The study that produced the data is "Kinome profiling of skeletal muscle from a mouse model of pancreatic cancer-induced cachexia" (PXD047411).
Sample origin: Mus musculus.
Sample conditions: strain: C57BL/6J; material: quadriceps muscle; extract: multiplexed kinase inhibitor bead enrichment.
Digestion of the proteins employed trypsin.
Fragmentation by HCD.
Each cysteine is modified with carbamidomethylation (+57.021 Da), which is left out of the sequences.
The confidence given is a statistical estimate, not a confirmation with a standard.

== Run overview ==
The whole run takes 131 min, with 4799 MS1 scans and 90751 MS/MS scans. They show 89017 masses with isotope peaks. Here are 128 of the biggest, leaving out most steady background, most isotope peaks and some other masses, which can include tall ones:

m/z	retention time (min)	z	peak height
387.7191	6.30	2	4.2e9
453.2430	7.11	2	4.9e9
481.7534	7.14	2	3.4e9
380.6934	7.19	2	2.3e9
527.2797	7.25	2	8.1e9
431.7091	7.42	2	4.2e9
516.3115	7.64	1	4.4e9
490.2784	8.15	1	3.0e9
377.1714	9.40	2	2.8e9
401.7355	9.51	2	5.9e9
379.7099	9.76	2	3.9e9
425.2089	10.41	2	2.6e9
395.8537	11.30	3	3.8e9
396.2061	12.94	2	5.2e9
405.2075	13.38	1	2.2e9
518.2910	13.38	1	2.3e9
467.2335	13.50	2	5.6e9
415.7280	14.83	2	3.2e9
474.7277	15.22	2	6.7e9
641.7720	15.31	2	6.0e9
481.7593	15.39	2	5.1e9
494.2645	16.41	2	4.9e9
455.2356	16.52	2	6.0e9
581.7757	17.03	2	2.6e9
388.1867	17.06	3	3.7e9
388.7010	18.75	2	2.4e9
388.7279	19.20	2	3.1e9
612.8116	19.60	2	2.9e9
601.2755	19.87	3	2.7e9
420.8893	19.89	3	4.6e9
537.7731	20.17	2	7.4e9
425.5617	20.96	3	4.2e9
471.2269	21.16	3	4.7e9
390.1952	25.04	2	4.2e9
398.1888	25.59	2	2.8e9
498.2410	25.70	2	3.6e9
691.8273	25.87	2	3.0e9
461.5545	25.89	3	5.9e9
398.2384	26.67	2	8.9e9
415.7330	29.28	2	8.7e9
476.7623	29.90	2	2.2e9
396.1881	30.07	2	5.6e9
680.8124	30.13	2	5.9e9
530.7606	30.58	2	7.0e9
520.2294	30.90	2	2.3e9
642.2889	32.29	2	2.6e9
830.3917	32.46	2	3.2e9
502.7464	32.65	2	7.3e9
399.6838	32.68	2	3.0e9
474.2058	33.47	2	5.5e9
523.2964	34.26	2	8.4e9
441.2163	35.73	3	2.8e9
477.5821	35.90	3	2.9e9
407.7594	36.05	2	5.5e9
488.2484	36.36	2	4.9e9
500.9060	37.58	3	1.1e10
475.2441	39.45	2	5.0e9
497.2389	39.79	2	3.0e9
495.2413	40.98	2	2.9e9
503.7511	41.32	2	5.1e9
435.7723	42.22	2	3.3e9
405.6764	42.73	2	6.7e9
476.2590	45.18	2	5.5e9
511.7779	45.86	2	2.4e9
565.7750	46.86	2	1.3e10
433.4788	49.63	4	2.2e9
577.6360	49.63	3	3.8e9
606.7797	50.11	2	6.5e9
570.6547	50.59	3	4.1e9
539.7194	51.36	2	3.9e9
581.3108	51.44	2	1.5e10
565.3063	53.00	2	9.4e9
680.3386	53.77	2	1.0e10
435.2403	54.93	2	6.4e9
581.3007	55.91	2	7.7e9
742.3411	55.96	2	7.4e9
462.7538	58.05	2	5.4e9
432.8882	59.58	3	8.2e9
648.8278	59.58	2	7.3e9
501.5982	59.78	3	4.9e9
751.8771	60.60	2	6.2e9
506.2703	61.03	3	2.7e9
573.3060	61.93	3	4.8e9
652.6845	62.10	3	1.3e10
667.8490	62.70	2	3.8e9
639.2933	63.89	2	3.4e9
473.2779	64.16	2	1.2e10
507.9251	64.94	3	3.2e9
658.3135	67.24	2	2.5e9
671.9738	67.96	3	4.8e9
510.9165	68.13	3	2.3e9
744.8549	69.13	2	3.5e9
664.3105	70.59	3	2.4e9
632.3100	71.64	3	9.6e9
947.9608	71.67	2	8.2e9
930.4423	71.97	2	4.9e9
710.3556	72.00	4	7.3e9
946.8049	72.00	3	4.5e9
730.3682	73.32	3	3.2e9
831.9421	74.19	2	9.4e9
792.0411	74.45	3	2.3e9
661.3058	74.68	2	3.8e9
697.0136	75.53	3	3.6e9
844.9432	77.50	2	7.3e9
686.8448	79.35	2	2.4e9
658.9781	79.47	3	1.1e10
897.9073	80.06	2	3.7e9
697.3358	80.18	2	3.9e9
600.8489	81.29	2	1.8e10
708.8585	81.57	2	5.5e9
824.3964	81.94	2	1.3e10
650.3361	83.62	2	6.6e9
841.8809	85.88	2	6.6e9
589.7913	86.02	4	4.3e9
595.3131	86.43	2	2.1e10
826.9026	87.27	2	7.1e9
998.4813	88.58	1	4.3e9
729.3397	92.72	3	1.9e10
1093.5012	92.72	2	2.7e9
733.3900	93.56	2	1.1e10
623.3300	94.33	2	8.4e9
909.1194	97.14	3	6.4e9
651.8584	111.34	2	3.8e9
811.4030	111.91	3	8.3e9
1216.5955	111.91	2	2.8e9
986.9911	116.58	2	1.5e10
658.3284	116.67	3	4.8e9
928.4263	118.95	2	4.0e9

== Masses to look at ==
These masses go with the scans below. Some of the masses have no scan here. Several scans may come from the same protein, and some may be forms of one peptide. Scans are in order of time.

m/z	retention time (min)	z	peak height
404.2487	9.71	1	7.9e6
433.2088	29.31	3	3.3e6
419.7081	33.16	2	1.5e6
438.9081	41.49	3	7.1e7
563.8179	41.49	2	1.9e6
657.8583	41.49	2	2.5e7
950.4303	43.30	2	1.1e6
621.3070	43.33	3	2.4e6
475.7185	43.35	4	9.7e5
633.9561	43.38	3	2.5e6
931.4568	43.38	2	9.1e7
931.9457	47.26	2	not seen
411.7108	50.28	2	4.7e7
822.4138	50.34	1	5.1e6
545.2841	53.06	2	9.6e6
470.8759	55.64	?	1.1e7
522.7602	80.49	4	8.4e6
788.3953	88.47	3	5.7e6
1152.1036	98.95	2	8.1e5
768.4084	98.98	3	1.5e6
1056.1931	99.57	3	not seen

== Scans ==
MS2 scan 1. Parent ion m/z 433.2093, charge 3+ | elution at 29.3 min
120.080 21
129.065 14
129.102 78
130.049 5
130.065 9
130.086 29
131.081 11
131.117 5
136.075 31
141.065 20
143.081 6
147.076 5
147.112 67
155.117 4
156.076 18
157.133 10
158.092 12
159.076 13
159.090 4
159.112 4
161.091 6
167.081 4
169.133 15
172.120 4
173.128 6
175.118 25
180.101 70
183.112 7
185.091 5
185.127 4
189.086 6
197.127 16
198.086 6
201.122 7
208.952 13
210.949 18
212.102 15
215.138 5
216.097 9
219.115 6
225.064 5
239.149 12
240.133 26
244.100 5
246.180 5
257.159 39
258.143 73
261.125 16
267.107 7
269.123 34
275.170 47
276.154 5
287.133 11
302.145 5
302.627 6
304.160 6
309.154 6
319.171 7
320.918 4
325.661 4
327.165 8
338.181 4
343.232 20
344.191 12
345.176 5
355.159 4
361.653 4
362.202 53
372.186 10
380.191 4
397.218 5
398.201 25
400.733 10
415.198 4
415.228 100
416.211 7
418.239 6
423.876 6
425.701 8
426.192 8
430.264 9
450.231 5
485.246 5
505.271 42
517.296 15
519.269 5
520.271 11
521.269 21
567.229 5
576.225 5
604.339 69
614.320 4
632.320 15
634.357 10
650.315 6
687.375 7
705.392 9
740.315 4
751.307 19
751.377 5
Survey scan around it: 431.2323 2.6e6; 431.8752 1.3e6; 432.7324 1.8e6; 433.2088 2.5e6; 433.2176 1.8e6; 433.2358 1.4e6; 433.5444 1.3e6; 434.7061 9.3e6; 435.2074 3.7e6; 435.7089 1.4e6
Fragment assignments: 129.102 = y1-18, 130.086 = y1-17, 147.112 = y1, 159.090 = imm(W), 172.120 = y3^2, 246.180 = y2, 343.232 = y3, 430.264 = y4, 517.296 = y5, 567.229 = b4, 632.320 = y6
Proposed peptide: NWHEVN(deam)SSPVK 90%
From: Myomesin 2 (Myom2, Q14BI5)

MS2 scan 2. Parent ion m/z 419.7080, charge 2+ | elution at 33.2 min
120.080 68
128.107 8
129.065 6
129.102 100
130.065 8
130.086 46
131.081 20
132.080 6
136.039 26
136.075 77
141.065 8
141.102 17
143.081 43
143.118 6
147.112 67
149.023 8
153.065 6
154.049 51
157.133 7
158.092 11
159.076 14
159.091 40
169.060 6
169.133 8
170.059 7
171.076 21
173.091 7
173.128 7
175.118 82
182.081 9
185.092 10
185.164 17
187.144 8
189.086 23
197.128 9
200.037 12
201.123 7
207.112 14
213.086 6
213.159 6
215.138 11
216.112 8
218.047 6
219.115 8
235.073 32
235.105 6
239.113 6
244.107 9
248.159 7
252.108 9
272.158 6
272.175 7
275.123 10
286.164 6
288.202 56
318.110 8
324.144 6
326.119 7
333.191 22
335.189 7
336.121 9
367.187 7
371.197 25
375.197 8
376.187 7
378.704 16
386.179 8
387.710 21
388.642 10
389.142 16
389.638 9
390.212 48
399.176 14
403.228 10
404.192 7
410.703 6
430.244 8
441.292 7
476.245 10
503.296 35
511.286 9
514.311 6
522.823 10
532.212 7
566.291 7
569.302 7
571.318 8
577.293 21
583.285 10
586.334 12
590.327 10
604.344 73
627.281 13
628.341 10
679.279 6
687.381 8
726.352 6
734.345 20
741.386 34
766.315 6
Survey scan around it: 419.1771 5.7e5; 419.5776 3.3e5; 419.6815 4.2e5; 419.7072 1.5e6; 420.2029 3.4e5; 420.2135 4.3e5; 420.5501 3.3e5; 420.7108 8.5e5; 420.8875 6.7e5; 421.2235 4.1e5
Fragment assignments: 129.102 = y1-18, 130.086 = y1-17, 147.112 = y1, 159.091 = imm(W), 171.076 = b2-64, 235.073 = b2, 272.158 = internal TLG, 318.110 = b3-18, 333.191 = y2, 336.121 = b3, 367.187 = y6-18^2, 387.710 = precursor-64^2, 390.212 = y3, 410.703 = precursor-18^2, 503.296 = y4, 586.334 = y5-18, 604.344 = y5, 687.381 = y6-64, 734.345 = y6-17
Proposed peptide: SM(ox)TLGWK 99%
From: Myomesin 2 (Myom2, Q14BI5)

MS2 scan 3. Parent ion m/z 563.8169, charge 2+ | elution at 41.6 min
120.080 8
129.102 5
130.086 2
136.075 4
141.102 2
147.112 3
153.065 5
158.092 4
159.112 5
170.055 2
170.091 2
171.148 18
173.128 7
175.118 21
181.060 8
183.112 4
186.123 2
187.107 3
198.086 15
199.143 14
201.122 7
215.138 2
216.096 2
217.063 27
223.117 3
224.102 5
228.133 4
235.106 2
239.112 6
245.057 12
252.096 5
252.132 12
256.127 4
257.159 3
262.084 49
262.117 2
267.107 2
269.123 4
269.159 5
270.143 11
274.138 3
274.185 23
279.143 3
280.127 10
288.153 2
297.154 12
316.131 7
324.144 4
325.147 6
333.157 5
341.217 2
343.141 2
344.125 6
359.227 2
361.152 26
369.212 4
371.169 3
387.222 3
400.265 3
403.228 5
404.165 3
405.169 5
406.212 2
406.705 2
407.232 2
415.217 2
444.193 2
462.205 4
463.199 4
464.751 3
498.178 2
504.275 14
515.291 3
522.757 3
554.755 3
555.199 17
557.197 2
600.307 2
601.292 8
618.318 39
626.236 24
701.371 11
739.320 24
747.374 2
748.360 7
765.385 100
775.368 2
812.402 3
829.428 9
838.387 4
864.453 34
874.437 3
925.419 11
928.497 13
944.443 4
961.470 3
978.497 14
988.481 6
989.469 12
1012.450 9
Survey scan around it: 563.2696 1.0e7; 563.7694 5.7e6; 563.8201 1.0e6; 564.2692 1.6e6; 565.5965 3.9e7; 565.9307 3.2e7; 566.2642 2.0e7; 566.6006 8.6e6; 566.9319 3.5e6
Fragment assignments: 129.102 = y1-18, 130.086 = y1-17, 147.112 = y1, 171.148 = a2, 199.143 = b2, 400.265 = y3, 406.212 = y6-18^2, 406.705 = y6-17^2, 415.217 = y6^2, 464.751 = y7^2, 515.291 = y4, 701.371 = y5, 812.402 = y6-17, 829.428 = y6, 928.497 = y7
Proposed peptide: VVVQWDRPK 85%
From: Myomesin 2 (Myom2, Q14BI5)

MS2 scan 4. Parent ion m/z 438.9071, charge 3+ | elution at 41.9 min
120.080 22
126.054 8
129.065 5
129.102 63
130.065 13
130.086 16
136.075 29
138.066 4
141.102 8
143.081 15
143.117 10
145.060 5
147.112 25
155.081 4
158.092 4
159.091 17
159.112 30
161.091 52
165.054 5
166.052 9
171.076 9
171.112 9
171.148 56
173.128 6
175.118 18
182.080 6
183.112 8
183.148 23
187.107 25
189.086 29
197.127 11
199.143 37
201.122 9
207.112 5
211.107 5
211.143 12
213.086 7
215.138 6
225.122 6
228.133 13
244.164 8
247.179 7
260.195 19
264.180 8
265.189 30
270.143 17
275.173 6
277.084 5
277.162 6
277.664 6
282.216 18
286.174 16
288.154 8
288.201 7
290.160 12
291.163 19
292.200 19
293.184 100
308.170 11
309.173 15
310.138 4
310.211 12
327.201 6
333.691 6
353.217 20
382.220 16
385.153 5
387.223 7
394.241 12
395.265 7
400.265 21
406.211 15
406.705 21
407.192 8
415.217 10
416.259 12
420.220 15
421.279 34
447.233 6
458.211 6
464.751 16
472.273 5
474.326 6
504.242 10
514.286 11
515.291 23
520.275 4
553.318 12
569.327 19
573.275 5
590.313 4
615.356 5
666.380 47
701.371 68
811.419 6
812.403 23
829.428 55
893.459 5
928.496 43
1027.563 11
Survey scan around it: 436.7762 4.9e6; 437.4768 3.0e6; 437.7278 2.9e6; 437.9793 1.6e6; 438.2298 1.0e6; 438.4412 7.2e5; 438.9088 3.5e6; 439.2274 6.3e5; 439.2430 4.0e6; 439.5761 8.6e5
Against scan 3, the neutral mass is about 188.08 Da heavier. The two peak together, so the shorter may have broken off the longer in the ion source. Recurring here: scan 3's y1, y3, y4, y5, y6, y6^2, y7 and y7^2. Moved by the same mass: that scan's b2 to 387.223 (b4 here).
Fragment assignments: 129.102 = y1-18, 130.086 = y1-17, 147.112 = y1, 159.091 = imm(W), 161.091 = a2, 171.076 = b2-18, 189.086 = b2, 244.164 = y2, 270.143 = b3-18, 286.174 = internal SVV, 288.154 = b3, 327.201 = internal VVQ, 387.223 = b4, 400.265 = y3, 406.211 = y6-18^2, 406.705 = y6-17^2, 415.217 = y6^2, 458.211 = internal WDR, 464.751 = y7^2, 514.286 = y8^2, 515.291 = y4, 701.371 = y5, 811.419 = y6-18, 812.403 = y6-17, 829.428 = y6, 928.496 = y7, 1027.563 = y8
Proposed peptide: TSVVVQWDRPK 99%
From: Myomesin 2 (Myom2, Q14BI5)

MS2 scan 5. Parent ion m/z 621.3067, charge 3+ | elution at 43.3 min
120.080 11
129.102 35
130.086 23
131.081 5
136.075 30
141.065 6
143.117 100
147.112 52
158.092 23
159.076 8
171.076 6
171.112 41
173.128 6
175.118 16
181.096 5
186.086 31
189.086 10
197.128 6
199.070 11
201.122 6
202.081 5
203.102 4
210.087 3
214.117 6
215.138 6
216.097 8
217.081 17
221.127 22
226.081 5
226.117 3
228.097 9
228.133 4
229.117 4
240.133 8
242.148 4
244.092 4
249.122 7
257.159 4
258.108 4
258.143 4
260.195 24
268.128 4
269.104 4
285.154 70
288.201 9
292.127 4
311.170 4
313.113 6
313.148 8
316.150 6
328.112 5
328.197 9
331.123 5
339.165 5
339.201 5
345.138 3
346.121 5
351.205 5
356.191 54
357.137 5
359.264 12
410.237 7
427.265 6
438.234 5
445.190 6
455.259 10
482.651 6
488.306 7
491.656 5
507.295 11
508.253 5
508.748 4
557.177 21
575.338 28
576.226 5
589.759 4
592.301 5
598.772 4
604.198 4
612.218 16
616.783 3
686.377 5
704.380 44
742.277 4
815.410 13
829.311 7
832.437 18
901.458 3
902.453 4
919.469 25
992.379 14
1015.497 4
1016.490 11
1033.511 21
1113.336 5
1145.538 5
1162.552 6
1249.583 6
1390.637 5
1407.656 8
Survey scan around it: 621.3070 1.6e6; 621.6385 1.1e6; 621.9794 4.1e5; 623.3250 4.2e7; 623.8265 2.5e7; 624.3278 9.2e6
Fragment assignments: 129.102 = y1-18, 130.086 = y1-17, 131.081 = internal GT-28, 141.065 = internal GT-18, 143.117 = a2, 147.112 = y1, 158.092 = internal NA-28, 159.076 = internal GT, 171.076 = internal TS-18, 171.112 = b2, 186.086 = internal NA, 189.086 = internal TS, 199.070 = internal SE-18, 201.122 = internal EV-28, 202.081 = internal NS, 214.117 = internal VN, 216.097 = internal SQ, 217.081 = internal SE, 226.081 = internal EN-18, 228.133 = internal AVG, 229.117 = internal EV, 240.133 = internal VGT-18, 244.092 = internal EN, 257.159 = a3, 258.108 = internal QE, 258.143 = internal VGT, 260.195 = y2, 268.128 = b3-17, 285.154 = b3, 313.113 = internal SEN-18, 316.150 = internal SEV, 328.112 = internal ESE-18, 328.197 = a4, 331.123 = internal SEN, 339.165 = b4-17, 345.138 = internal SQE, 346.121 = internal ESE, 356.191 = b4, 359.264 = y3, 427.265 = a5, 438.234 = b5-17, 445.190 = internal ESEV, 455.259 = b5, 488.306 = y4, 508.253 = y9-18^2, 508.748 = y9-17^2, 575.338 = y5, 616.783 = y11-17^2, 704.380 = y6, 815.410 = y7-17, 832.437 = y7, 901.458 = y8-18, 902.453 = y8-18 isotope, 919.469 = y8, 1015.497 = y9-18, 1016.490 = y9-17, 1033.511 = y9, 1162.552 = y10, 1249.583 = y11, 1390.637 = y13-17, 1407.656 = y13
Proposed peptide: AVNAVGTSENSQESEVIK 99%
From: Myomesin 2 (Myom2, Q14BI5)

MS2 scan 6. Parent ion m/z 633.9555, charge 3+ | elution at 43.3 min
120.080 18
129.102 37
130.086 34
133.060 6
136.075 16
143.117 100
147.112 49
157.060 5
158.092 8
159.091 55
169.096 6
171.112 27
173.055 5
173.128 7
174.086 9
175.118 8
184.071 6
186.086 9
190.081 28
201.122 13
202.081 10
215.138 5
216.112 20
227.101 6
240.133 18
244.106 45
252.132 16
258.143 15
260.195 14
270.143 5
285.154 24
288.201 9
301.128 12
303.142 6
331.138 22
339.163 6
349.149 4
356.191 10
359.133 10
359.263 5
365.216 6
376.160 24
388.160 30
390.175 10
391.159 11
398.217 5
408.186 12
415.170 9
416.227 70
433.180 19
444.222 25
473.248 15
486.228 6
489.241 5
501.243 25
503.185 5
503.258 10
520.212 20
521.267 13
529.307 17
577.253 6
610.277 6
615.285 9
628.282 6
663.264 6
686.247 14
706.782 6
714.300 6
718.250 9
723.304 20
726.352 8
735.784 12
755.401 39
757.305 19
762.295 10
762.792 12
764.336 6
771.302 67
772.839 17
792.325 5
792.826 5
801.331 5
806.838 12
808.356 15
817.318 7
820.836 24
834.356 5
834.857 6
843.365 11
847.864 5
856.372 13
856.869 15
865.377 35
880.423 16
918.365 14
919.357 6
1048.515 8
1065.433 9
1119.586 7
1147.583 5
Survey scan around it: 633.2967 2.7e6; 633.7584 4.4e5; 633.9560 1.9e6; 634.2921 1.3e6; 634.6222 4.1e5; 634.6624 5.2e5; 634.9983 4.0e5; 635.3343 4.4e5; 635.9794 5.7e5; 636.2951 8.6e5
Fragment assignments: 129.102 = y1-18, 130.086 = y1-17, 143.117 = a2, 147.112 = y1, 171.112 = b2, 240.133 = internal VGT-18, 258.143 = internal VGT, 260.195 = y2, 285.154 = b3, 339.163 = b4-17, 356.191 = b4, 359.263 = y3, 577.253 = y16^3, 610.277 = y17^3, 628.282 = precursor-17^3, 714.300 = y13-18^2, 723.304 = y13^2, 772.839 = y14^2, 808.356 = y15^2, 856.372 = y16-18^2, 856.869 = y16-17^2, 865.377 = y16^2
Proposed peptide: AVNAVGTSENSQESEVIK + a calcium ion in place of two protons (+37.947 Da) (site open) 40%
From: Myomesin 2 (Myom2, Q14BI5), if the peptide is right

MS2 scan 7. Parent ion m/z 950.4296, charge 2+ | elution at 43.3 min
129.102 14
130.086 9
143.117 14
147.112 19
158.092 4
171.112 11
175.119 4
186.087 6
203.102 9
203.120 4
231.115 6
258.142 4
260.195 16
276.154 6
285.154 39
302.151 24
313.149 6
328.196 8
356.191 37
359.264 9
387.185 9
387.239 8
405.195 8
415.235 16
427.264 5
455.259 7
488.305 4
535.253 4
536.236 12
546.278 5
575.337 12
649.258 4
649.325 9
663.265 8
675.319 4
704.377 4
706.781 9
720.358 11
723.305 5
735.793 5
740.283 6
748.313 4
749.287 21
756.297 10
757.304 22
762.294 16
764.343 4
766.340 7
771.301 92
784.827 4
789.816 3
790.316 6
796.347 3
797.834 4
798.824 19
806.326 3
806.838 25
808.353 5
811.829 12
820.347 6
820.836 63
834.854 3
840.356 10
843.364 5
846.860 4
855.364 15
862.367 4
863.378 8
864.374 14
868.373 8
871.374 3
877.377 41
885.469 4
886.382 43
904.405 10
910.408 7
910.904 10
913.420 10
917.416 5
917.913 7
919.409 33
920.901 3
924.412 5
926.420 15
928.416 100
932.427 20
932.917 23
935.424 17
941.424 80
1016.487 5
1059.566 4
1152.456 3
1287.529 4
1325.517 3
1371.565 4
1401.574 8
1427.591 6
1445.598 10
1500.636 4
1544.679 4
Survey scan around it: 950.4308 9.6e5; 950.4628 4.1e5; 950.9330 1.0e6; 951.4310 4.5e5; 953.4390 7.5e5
Compared with scan 5, this peptide measures about 37.95 Da heavier. Shared peaks include scan 5's b4, b5, y1, y2, y3, y4, y5 and y6. Moved by the same mass: scan 5's y11 to 1287.529, y13 to 1445.598.
Fragment assignments: 129.102 = y1-18, 130.086 = y1-17, 143.117 = a2, 147.112 = y1, 171.112 = b2, 258.142 = internal VGT, 260.195 = y2, 285.154 = b3, 328.196 = a4, 356.191 = b4, 359.264 = y3, 427.264 = a5, 455.259 = b5, 488.305 = y4, 575.337 = y5, 704.377 = y6, 723.305 = y13^2, 808.353 = y15^2, 941.424 = precursor-18^2, 1016.487 = y9-17, 1287.529 = y11, 1325.517 = b13, 1427.591 = y13-18, 1445.598 = y13, 1544.679 = y14
Proposed peptide: AVNAVGTSENSQESEVIK + a calcium ion in place of two protons (+37.947 Da) (site open) 90%
From: Myomesin 2 (Myom2, Q14BI5)

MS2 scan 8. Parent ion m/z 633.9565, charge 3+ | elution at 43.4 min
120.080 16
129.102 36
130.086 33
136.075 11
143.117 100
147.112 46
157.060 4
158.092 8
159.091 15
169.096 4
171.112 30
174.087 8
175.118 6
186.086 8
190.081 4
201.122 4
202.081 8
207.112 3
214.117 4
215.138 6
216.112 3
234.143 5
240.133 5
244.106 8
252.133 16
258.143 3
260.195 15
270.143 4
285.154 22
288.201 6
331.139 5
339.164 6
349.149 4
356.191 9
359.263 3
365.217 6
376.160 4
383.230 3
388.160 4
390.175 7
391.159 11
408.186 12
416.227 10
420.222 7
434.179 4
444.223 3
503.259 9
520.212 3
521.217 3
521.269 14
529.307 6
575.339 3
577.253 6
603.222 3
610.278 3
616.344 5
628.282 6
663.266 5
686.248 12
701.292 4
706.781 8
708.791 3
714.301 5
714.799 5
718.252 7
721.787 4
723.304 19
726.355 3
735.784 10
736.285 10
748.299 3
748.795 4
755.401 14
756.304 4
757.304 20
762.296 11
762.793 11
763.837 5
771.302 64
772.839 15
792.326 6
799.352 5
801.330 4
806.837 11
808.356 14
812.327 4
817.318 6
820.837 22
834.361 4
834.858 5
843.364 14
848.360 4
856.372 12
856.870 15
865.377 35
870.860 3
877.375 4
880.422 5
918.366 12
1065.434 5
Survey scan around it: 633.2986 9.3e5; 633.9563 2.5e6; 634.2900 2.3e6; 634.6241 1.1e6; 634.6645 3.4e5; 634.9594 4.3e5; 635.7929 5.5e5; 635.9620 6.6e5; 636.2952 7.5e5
Fragment assignments: 129.102 = y1-18, 130.086 = y1-17, 143.117 = a2, 147.112 = y1, 171.112 = b2, 240.133 = internal VGT-18, 258.143 = internal VGT, 260.195 = y2, 285.154 = b3, 339.164 = b4-17, 356.191 = b4, 359.263 = y3, 575.339 = y5, 577.253 = y16^3, 610.278 = y17^3, 628.282 = precursor-17^3, 714.301 = y13-18^2, 714.799 = y13-18^2 isotope, 723.304 = y13^2, 763.837 = y14-18^2, 772.839 = y14^2, 799.352 = y15-18^2, 808.356 = y15^2, 856.372 = y16-18^2, 856.870 = y16-17^2, 865.377 = y16^2
Proposed peptide: AVNAVGTSENSQESEVIK plus a calcium ion in place of two protons (+37.947 Da), site not determined 40%
From: Myomesin 2 (Myom2, Q14BI5), if the peptide is right

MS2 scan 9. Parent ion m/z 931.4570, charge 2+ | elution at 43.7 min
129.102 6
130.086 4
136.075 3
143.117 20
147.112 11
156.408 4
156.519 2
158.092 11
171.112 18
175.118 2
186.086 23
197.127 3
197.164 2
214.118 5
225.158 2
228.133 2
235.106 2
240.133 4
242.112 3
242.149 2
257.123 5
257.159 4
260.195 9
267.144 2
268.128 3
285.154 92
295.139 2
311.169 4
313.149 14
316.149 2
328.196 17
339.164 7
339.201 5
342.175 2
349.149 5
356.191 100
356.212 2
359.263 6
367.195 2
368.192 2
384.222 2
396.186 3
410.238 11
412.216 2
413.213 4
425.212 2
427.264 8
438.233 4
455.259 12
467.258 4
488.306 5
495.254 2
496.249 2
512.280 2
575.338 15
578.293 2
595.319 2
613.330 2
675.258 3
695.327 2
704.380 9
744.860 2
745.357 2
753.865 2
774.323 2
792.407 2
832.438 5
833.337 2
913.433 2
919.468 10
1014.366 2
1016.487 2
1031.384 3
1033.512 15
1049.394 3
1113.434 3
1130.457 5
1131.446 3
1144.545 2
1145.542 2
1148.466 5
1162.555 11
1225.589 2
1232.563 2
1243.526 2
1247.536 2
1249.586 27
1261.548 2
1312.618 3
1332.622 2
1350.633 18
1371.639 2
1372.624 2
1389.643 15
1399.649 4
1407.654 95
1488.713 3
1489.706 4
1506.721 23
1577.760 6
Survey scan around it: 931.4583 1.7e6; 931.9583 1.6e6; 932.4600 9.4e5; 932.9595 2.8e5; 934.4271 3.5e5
The same neutral mass as scan 5, in a different charge state and at about the same time. Shared peaks include scan 5's y5, y6, y7, y8, y9, y10, y11 and y13.
Fragment assignments: 129.102 = y1-18, 130.086 = y1-17, 143.117 = a2, 147.112 = y1, 158.092 = internal NA-28, 171.112 = b2, 186.086 = internal NA, 214.118 = internal VN, 228.133 = internal AVG, 257.159 = a3, 260.195 = y2, 267.144 = b3-18, 268.128 = b3-17, 285.154 = b3, 316.149 = internal SEV, 328.196 = a4, 339.164 = b4-17, 342.175 = internal NAVG, 356.191 = b4, 359.263 = y3, 384.222 = internal VNAV, 427.264 = a5, 438.233 = b5-17, 455.259 = b5, 488.306 = y4, 495.254 = b6-17, 512.280 = b6, 575.338 = y5, 595.319 = b7-18, 613.330 = b7, 695.327 = y13-18^2, 704.380 = y6, 744.860 = y14-18^2, 745.357 = y14-17^2, 753.865 = y14^2, 832.438 = y7, 919.468 = y8, 1016.487 = y9-17, 1033.512 = y9, 1144.545 = y10-18, 1145.542 = y10-18 isotope, 1162.555 = y10, 1232.563 = y11-17, 1249.586 = y11, 1332.622 = y12-18, 1350.633 = y12, 1389.643 = y13-18, 1407.654 = y13, 1488.713 = y14-18, 1489.706 = y14-17, 1506.721 = y14, 1577.760 = y15
Proposed peptide: AVNAVGTSENSQESEVIK 99%
From: Myomesin 2 (Myom2, Q14BI5)

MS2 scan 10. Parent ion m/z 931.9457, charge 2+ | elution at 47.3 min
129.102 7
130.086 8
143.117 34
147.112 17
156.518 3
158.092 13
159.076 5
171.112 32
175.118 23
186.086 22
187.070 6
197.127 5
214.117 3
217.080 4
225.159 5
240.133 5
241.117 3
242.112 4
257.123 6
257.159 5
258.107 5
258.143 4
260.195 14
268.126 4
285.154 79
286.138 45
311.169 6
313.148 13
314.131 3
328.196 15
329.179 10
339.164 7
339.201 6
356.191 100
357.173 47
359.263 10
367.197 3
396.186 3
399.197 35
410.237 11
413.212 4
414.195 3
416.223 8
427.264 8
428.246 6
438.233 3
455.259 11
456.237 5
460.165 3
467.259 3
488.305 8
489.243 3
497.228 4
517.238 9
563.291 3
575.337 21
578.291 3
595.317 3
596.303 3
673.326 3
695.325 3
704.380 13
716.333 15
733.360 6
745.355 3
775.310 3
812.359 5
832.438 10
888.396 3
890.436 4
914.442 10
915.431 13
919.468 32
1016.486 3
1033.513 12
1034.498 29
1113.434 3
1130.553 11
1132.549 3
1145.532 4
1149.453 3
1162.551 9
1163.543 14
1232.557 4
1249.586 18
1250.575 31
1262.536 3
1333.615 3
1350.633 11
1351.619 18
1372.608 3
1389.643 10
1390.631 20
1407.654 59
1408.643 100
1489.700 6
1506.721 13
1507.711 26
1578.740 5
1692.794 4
Against scan 9, the neutral mass is about 0.98 Da heavier. The peaks in common include that scan's y1, y2, y3, y4, y5, y6, y7 and y8. Shifted by that mass: that scan's y9 to 1034.498, y10 to 1163.543, y11 to 1250.575, y12 to 1351.619, y13 to 1408.643.
Fragment assignments: 129.102 = y1-18, 130.086 = y1-17, 143.117 = a2, 147.112 = y1, 158.092 = internal NA-28, 159.076 = internal GT, 171.112 = b2, 186.086 = internal NA, 214.117 = internal VN, 217.080 = internal SE, 240.133 = internal VGT-18, 257.159 = a3, 258.107 = internal QE, 258.143 = internal VGT, 260.195 = y2, 268.126 = b3-17, 285.154 = b3, 328.196 = a4, 329.179 = internal AVGT, 339.164 = b4-17, 356.191 = b4, 359.263 = y3, 427.264 = a5, 438.233 = b5-17, 455.259 = b5, 460.165 = internal EN(deam)SQ, 488.305 = y4, 575.337 = y5, 595.317 = b7-18, 596.303 = b7-17, 704.380 = y6, 745.355 = y14-18^2, 832.438 = y7, 919.468 = y8, 1016.486 = y9-18, 1034.498 = y9, 1145.532 = y10-18, 1163.543 = y10, 1232.557 = y11-18, 1250.575 = y11, 1333.615 = y12-18, 1351.619 = y12, 1390.631 = y13-18, 1408.643 = y13, 1489.700 = y14-18, 1507.711 = y14, 1578.740 = y15, 1692.794 = y16
Proposed peptide: AVNAVGTSEN(deam)SQESEVIK 95%
From: Myomesin 2 (Myom2, Q14BI5)

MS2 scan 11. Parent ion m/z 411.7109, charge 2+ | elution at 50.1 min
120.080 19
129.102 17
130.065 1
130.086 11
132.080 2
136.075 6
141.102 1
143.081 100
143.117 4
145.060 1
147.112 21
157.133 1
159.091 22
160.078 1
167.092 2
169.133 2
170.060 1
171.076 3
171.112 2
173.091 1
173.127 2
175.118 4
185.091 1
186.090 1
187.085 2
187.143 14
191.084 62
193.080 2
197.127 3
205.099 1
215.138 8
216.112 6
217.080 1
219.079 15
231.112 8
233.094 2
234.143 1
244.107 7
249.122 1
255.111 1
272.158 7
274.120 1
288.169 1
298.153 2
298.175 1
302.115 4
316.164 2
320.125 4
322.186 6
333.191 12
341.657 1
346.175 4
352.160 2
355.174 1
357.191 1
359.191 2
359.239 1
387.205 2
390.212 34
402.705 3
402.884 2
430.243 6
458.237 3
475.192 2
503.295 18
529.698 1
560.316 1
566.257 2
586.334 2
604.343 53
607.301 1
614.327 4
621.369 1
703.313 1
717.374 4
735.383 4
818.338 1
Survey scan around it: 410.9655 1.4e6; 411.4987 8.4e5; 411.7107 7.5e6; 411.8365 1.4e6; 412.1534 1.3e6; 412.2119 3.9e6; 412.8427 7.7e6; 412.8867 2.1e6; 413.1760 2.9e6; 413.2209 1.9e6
Relative to scan 2, the neutral mass is about 15.99 Da lighter. Shared peaks include that scan's y1, y2, y3, y4 and y5. Shifted by that mass: scan 2's b2 to 219.079, b3 to 320.125.
Fragment assignments: 129.102 = y1-18, 130.086 = y1-17, 143.117 = internal LG-28, 147.112 = y1, 159.091 = imm(W), 171.112 = internal LG, 187.143 = internal TL-28, 191.084 = a2, 197.127 = internal TL-18, 205.099 = internal MT-28, 215.138 = internal TL, 216.112 = internal GW-28, 219.079 = b2, 233.094 = internal MT, 244.107 = internal GW, 272.158 = internal TLG, 302.115 = b3-18, 316.164 = y2-17, 320.125 = b3, 333.191 = y2, 346.175 = internal MTL, 357.191 = internal LGW, 359.191 = y6-18^2, 390.212 = y3, 402.705 = precursor-18^2, 458.237 = internal TLGW, 503.295 = y4, 586.334 = y5-18, 604.343 = y5, 717.374 = y6-18, 735.383 = y6
Proposed peptide: SMTLGWK 99%
From: Myomesin 2 (Myom2, Q14BI5)

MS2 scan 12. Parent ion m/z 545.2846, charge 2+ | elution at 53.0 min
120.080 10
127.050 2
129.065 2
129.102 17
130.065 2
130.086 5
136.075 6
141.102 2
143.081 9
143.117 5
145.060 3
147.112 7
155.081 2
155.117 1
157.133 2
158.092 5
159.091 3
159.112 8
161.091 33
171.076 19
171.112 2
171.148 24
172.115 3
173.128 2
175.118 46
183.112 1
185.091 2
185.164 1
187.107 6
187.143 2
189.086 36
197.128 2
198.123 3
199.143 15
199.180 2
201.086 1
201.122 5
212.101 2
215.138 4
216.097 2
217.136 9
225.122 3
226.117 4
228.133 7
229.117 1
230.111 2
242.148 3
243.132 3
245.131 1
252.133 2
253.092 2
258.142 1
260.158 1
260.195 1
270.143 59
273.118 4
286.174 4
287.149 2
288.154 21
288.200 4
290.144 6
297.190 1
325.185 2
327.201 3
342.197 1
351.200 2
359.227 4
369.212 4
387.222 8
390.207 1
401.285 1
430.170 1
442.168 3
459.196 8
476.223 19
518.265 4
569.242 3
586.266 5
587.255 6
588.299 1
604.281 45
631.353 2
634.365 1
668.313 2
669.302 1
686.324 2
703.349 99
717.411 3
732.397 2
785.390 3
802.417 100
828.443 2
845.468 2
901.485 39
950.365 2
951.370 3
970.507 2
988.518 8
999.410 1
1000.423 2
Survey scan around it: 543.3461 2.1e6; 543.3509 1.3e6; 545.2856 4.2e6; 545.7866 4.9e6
Compared with scan 4, the neutral mass is about 225.14 Da lighter. Shared peaks include scan 4's b2, b3 and b4. Moved by the same mass: that scan's y3 to 175.118 (y1 here), y4 to 290.144 (y2 here), y5 to 476.223 (y3 here), y6 to 604.281 (y4 here), y7 to 703.349 (y5 here).
Fragment assignments: 158.092 = y1-17, 159.091 = imm(W), 159.112 = internal SV-28, 161.091 = a2, 171.076 = b2-18, 171.148 = internal VV-28, 175.118 = y1, 187.107 = internal SV, 189.086 = b2, 199.143 = internal VV, 228.133 = internal VQ, 260.158 = a3, 270.143 = b3-18, 273.118 = y2-17, 286.174 = internal SVV, 288.154 = b3, 290.144 = y2, 327.201 = internal VVQ, 359.227 = a4, 369.212 = b4-18, 387.222 = b4, 430.170 = internal QWD, 459.196 = y3-17, 476.223 = y3, 586.266 = y4-18, 587.255 = y4-17, 604.281 = y4, 686.324 = y5-17, 703.349 = y5, 785.390 = y6-17, 802.417 = y6, 901.485 = y7, 970.507 = y8-18, 988.518 = y8
Proposed peptide: TSVVVQWDR 99%
From: Myomesin 2 (Myom2, Q14BI5)

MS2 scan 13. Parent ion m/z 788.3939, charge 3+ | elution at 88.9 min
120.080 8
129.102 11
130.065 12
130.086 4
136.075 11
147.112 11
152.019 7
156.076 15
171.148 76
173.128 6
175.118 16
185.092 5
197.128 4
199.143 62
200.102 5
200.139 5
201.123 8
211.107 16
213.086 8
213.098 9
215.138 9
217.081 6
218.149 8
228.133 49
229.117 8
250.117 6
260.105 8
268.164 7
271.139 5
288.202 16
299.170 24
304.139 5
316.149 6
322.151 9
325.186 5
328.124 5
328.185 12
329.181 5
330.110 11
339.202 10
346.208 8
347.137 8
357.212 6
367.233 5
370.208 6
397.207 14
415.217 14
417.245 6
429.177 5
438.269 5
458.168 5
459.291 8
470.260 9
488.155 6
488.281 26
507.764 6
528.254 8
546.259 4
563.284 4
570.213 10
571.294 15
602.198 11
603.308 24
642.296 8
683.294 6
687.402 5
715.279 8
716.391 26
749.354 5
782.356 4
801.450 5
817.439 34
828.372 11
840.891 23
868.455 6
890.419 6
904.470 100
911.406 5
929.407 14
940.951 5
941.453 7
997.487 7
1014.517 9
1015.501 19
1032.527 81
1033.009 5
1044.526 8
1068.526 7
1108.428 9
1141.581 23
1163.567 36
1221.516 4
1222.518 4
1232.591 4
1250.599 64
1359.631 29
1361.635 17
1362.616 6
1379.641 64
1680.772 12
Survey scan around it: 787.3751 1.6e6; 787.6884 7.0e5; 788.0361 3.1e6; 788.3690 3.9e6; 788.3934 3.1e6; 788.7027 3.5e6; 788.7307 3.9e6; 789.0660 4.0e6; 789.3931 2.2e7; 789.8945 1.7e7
Fragment assignments: 136.075 = imm(Y), 156.076 = y1, 200.139 = a2, 211.107 = b2-17, 213.098 = y2, 228.133 = b2, 271.139 = internal QAA, 299.170 = b3, 304.139 = internal PSH-18, 322.151 = internal PSH, 328.124 = y3, 357.212 = internal AALT, 370.208 = b4, 488.155 = y4, 602.198 = y5, 715.279 = y6, 828.372 = y7, 840.891 = y15^2, 890.419 = y16^2, 911.406 = y8-18, 929.407 = y8, 940.951 = y17^2, 941.453 = y17^2 isotope, 997.487 = y18^2, 1033.009 = y19^2, 1068.526 = y20^2, 1359.631 = y12, 1680.772 = y15
Proposed peptide: VQAALTVPSHPYGITLLNCDGH 99%
From: Myomesin 2 (Myom2, Q14BI5)

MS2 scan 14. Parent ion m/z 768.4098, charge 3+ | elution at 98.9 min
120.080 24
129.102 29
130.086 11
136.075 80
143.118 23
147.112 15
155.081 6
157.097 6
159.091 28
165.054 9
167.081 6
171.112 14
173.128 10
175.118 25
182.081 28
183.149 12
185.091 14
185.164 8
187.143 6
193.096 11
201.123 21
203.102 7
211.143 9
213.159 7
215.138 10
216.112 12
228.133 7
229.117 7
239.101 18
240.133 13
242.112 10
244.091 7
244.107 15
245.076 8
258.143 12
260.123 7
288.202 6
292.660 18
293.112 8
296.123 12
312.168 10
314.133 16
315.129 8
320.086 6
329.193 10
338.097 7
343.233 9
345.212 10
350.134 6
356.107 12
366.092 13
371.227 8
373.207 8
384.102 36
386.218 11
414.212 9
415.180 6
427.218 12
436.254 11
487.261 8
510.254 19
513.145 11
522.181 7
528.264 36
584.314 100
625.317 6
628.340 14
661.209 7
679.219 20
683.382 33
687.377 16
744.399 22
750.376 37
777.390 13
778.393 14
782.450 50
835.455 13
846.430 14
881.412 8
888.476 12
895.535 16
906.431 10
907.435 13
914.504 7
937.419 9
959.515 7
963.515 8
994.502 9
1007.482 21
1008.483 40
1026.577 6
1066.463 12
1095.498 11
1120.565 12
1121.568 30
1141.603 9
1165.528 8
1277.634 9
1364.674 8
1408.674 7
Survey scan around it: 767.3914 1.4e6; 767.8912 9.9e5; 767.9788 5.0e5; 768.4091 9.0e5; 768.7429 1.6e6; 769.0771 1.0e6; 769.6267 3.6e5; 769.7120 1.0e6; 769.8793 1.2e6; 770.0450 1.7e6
Fragment assignments: 157.097 = a2, 167.081 = b2-18, 175.118 = y1, 185.091 = b2, 292.660 = y6^2, 296.123 = b3-18, 312.168 = y3-17, 314.133 = b3, 315.129 = internal AQD, 329.193 = y3, 427.218 = b4, 436.254 = internal PPIQ, 487.261 = y5, 510.254 = b5-18, 528.264 = b5, 584.314 = y6, 625.317 = b6, 683.382 = y7, 782.450 = y8, 835.455 = b8, 888.476 = y17^2, 895.535 = y9, 963.515 = b9, 1026.577 = y10, 1141.603 = y11, 1277.634 = b12, 1408.674 = b13
Proposed peptide: PSEITPPIQAQDMIVVPSAPGR 90%
From: Myomesin 2 (Myom2, Q14BI5)

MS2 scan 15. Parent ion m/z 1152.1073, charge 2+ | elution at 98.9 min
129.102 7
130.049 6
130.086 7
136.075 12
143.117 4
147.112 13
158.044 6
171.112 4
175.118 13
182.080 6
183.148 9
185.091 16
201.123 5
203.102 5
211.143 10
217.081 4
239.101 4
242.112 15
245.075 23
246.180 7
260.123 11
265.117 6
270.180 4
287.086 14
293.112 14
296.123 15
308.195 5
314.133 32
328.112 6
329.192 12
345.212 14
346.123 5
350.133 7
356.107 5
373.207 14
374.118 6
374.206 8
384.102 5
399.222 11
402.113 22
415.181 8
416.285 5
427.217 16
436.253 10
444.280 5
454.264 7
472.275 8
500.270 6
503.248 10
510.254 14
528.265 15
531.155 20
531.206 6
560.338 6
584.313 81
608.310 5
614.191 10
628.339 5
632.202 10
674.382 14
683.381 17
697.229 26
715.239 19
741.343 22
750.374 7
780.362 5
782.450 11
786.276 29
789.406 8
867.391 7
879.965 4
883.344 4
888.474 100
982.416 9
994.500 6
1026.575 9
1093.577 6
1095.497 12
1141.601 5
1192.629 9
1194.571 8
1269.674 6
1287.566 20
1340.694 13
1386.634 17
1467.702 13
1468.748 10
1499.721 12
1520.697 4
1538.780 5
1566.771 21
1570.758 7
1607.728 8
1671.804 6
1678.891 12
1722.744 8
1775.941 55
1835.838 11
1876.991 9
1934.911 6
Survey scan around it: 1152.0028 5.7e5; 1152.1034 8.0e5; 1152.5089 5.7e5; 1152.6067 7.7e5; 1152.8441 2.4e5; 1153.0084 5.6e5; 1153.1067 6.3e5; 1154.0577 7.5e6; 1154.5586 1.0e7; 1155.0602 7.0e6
The same neutral mass as scan 14, at another charge and at about the same time. Shared peaks include scan 14's y1, y3, y6, y7, y8, y10, y11 and y17^2.
Fragment assignments: 175.118 = y1, 185.091 = b2, 296.123 = b3-18, 308.195 = internal PPI, 314.133 = b3, 329.192 = y3, 399.222 = a4, 427.217 = b4, 436.253 = internal PPIQ, 500.270 = a5, 510.254 = b5-18, 528.265 = b5, 584.313 = y6, 683.381 = y7, 782.450 = y8, 879.965 = y17-17^2, 888.474 = y17^2, 1026.575 = y10, 1141.601 = y11, 1340.694 = y13, 1468.748 = y14, 1678.891 = y16, 1775.941 = y17, 1876.991 = y18
Proposed peptide: PSEITPPIQAQDMIVVPSAPGR 99%
From: Myomesin 2 (Myom2, Q14BI5)

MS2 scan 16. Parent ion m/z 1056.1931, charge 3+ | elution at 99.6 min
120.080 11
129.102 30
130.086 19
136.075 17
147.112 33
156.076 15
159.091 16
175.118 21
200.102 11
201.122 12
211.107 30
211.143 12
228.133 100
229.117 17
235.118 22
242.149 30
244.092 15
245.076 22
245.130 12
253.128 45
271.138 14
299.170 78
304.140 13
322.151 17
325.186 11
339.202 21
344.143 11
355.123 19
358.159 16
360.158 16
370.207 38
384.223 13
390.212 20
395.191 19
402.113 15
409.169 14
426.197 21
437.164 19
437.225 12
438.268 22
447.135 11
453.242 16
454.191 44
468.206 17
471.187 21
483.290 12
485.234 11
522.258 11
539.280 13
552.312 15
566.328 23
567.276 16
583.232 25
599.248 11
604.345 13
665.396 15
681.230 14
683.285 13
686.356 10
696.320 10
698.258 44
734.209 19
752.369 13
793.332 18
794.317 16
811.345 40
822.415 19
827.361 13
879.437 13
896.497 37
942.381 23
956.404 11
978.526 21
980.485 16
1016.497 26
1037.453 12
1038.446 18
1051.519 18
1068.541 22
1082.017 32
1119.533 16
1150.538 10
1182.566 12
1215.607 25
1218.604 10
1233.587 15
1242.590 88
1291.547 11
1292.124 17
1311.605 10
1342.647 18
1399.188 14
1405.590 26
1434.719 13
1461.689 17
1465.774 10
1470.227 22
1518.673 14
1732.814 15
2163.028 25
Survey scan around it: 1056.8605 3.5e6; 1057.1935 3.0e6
Against scan 13, this peptide measures about 803.40 Da heavier. Shared peaks include that scan's b2, b3 and b4. Moved by the same mass: scan 13's y2 to 1016.497 (y9 here), y4 to 1291.547 (y11 here), y5 to 1405.590 (y12 here), y6 to 1518.673 (y13 here), y8 to 1732.814 (y15 here).
Fragment assignments: 129.102 = y1-18, 130.086 = y1-17, 136.075 = imm(Y), 147.112 = y1, 159.091 = imm(W), 211.107 = b2-17, 228.133 = b2, 271.138 = internal QAA, 299.170 = b3, 304.140 = internal PSH-18, 322.151 = internal PSH, 370.207 = b4, 384.223 = internal QAAL, 390.212 = y3, 483.290 = b5, 566.328 = b6-18, 604.345 = y5, 665.396 = b7-18, 822.415 = y7, 980.485 = y27^3, 1016.497 = y9, 1082.017 = y19^2, 1150.538 = y20^2, 1233.587 = y22-18^2, 1242.590 = y22^2, 1291.547 = y11, 1292.124 = y23^2, 1342.647 = y24^2, 1399.188 = y25^2, 1405.590 = y12, 1434.719 = y26^2, 1470.227 = y27^2, 1518.673 = y13, 1732.814 = y15, 2163.028 = y19
Proposed peptide: VQAALTVPSHPYGITLLNCDGHSMTLGWK 99%
From: Myomesin 2 (Myom2, Q14BI5)

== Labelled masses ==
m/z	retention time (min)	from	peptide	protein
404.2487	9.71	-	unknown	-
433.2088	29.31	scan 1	NWHEVN(deam)SSPVK	Myom2
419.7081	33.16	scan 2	SM(ox)TLGWK	Myom2
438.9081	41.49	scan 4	TSVVVQWDRPK	Myom2
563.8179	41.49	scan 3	VVVQWDRPK	Myom2
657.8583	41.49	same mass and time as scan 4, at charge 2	TSVVVQWDRPK	Myom2
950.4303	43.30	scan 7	AVNAVGTSENSQESEVIK with a calcium ion in place of two protons (+37.947 Da) (unlocalised)	Myom2
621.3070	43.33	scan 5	AVNAVGTSENSQESEVIK	Myom2
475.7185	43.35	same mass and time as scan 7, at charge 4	AVNAVGTSENSQESEVIK with a calcium ion in place of two protons (+37.947 Da); the site is not settled	Myom2
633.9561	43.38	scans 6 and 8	AVNAVGTSENSQESEVIK with a calcium ion in place of two protons (+37.947 Da); the site is not settled (only a guess)	Myom2, if the peptide is right
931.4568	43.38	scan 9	AVNAVGTSENSQESEVIK	Myom2
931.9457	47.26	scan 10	AVNAVGTSEN(deam)SQESEVIK	Myom2
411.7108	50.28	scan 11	SMTLGWK	Myom2
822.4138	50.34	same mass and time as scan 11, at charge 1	SMTLGWK	Myom2
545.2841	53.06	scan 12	TSVVVQWDR	Myom2
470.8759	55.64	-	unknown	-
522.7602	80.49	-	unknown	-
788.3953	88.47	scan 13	VQAALTVPSHPYGITLLNCDGH	Myom2
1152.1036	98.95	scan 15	PSEITPPIQAQDMIVVPSAPGR	Myom2
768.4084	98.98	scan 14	PSEITPPIQAQDMIVVPSAPGR	Myom2
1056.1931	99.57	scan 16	VQAALTVPSHPYGITLLNCDGHSMTLGWK	Myom2

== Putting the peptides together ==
- Scans 1, 2, 3, 4, 5, 7, 9, 10, 11, 12, 13, 14, 15 and 16: 9 peptides of Myomesin 2 (Myom2, Q14BI5). These scans cover residues 596-617, 626-636, 686-732 and 756-766 of its 1463 residues. Scans 6 and 8 may belong here too.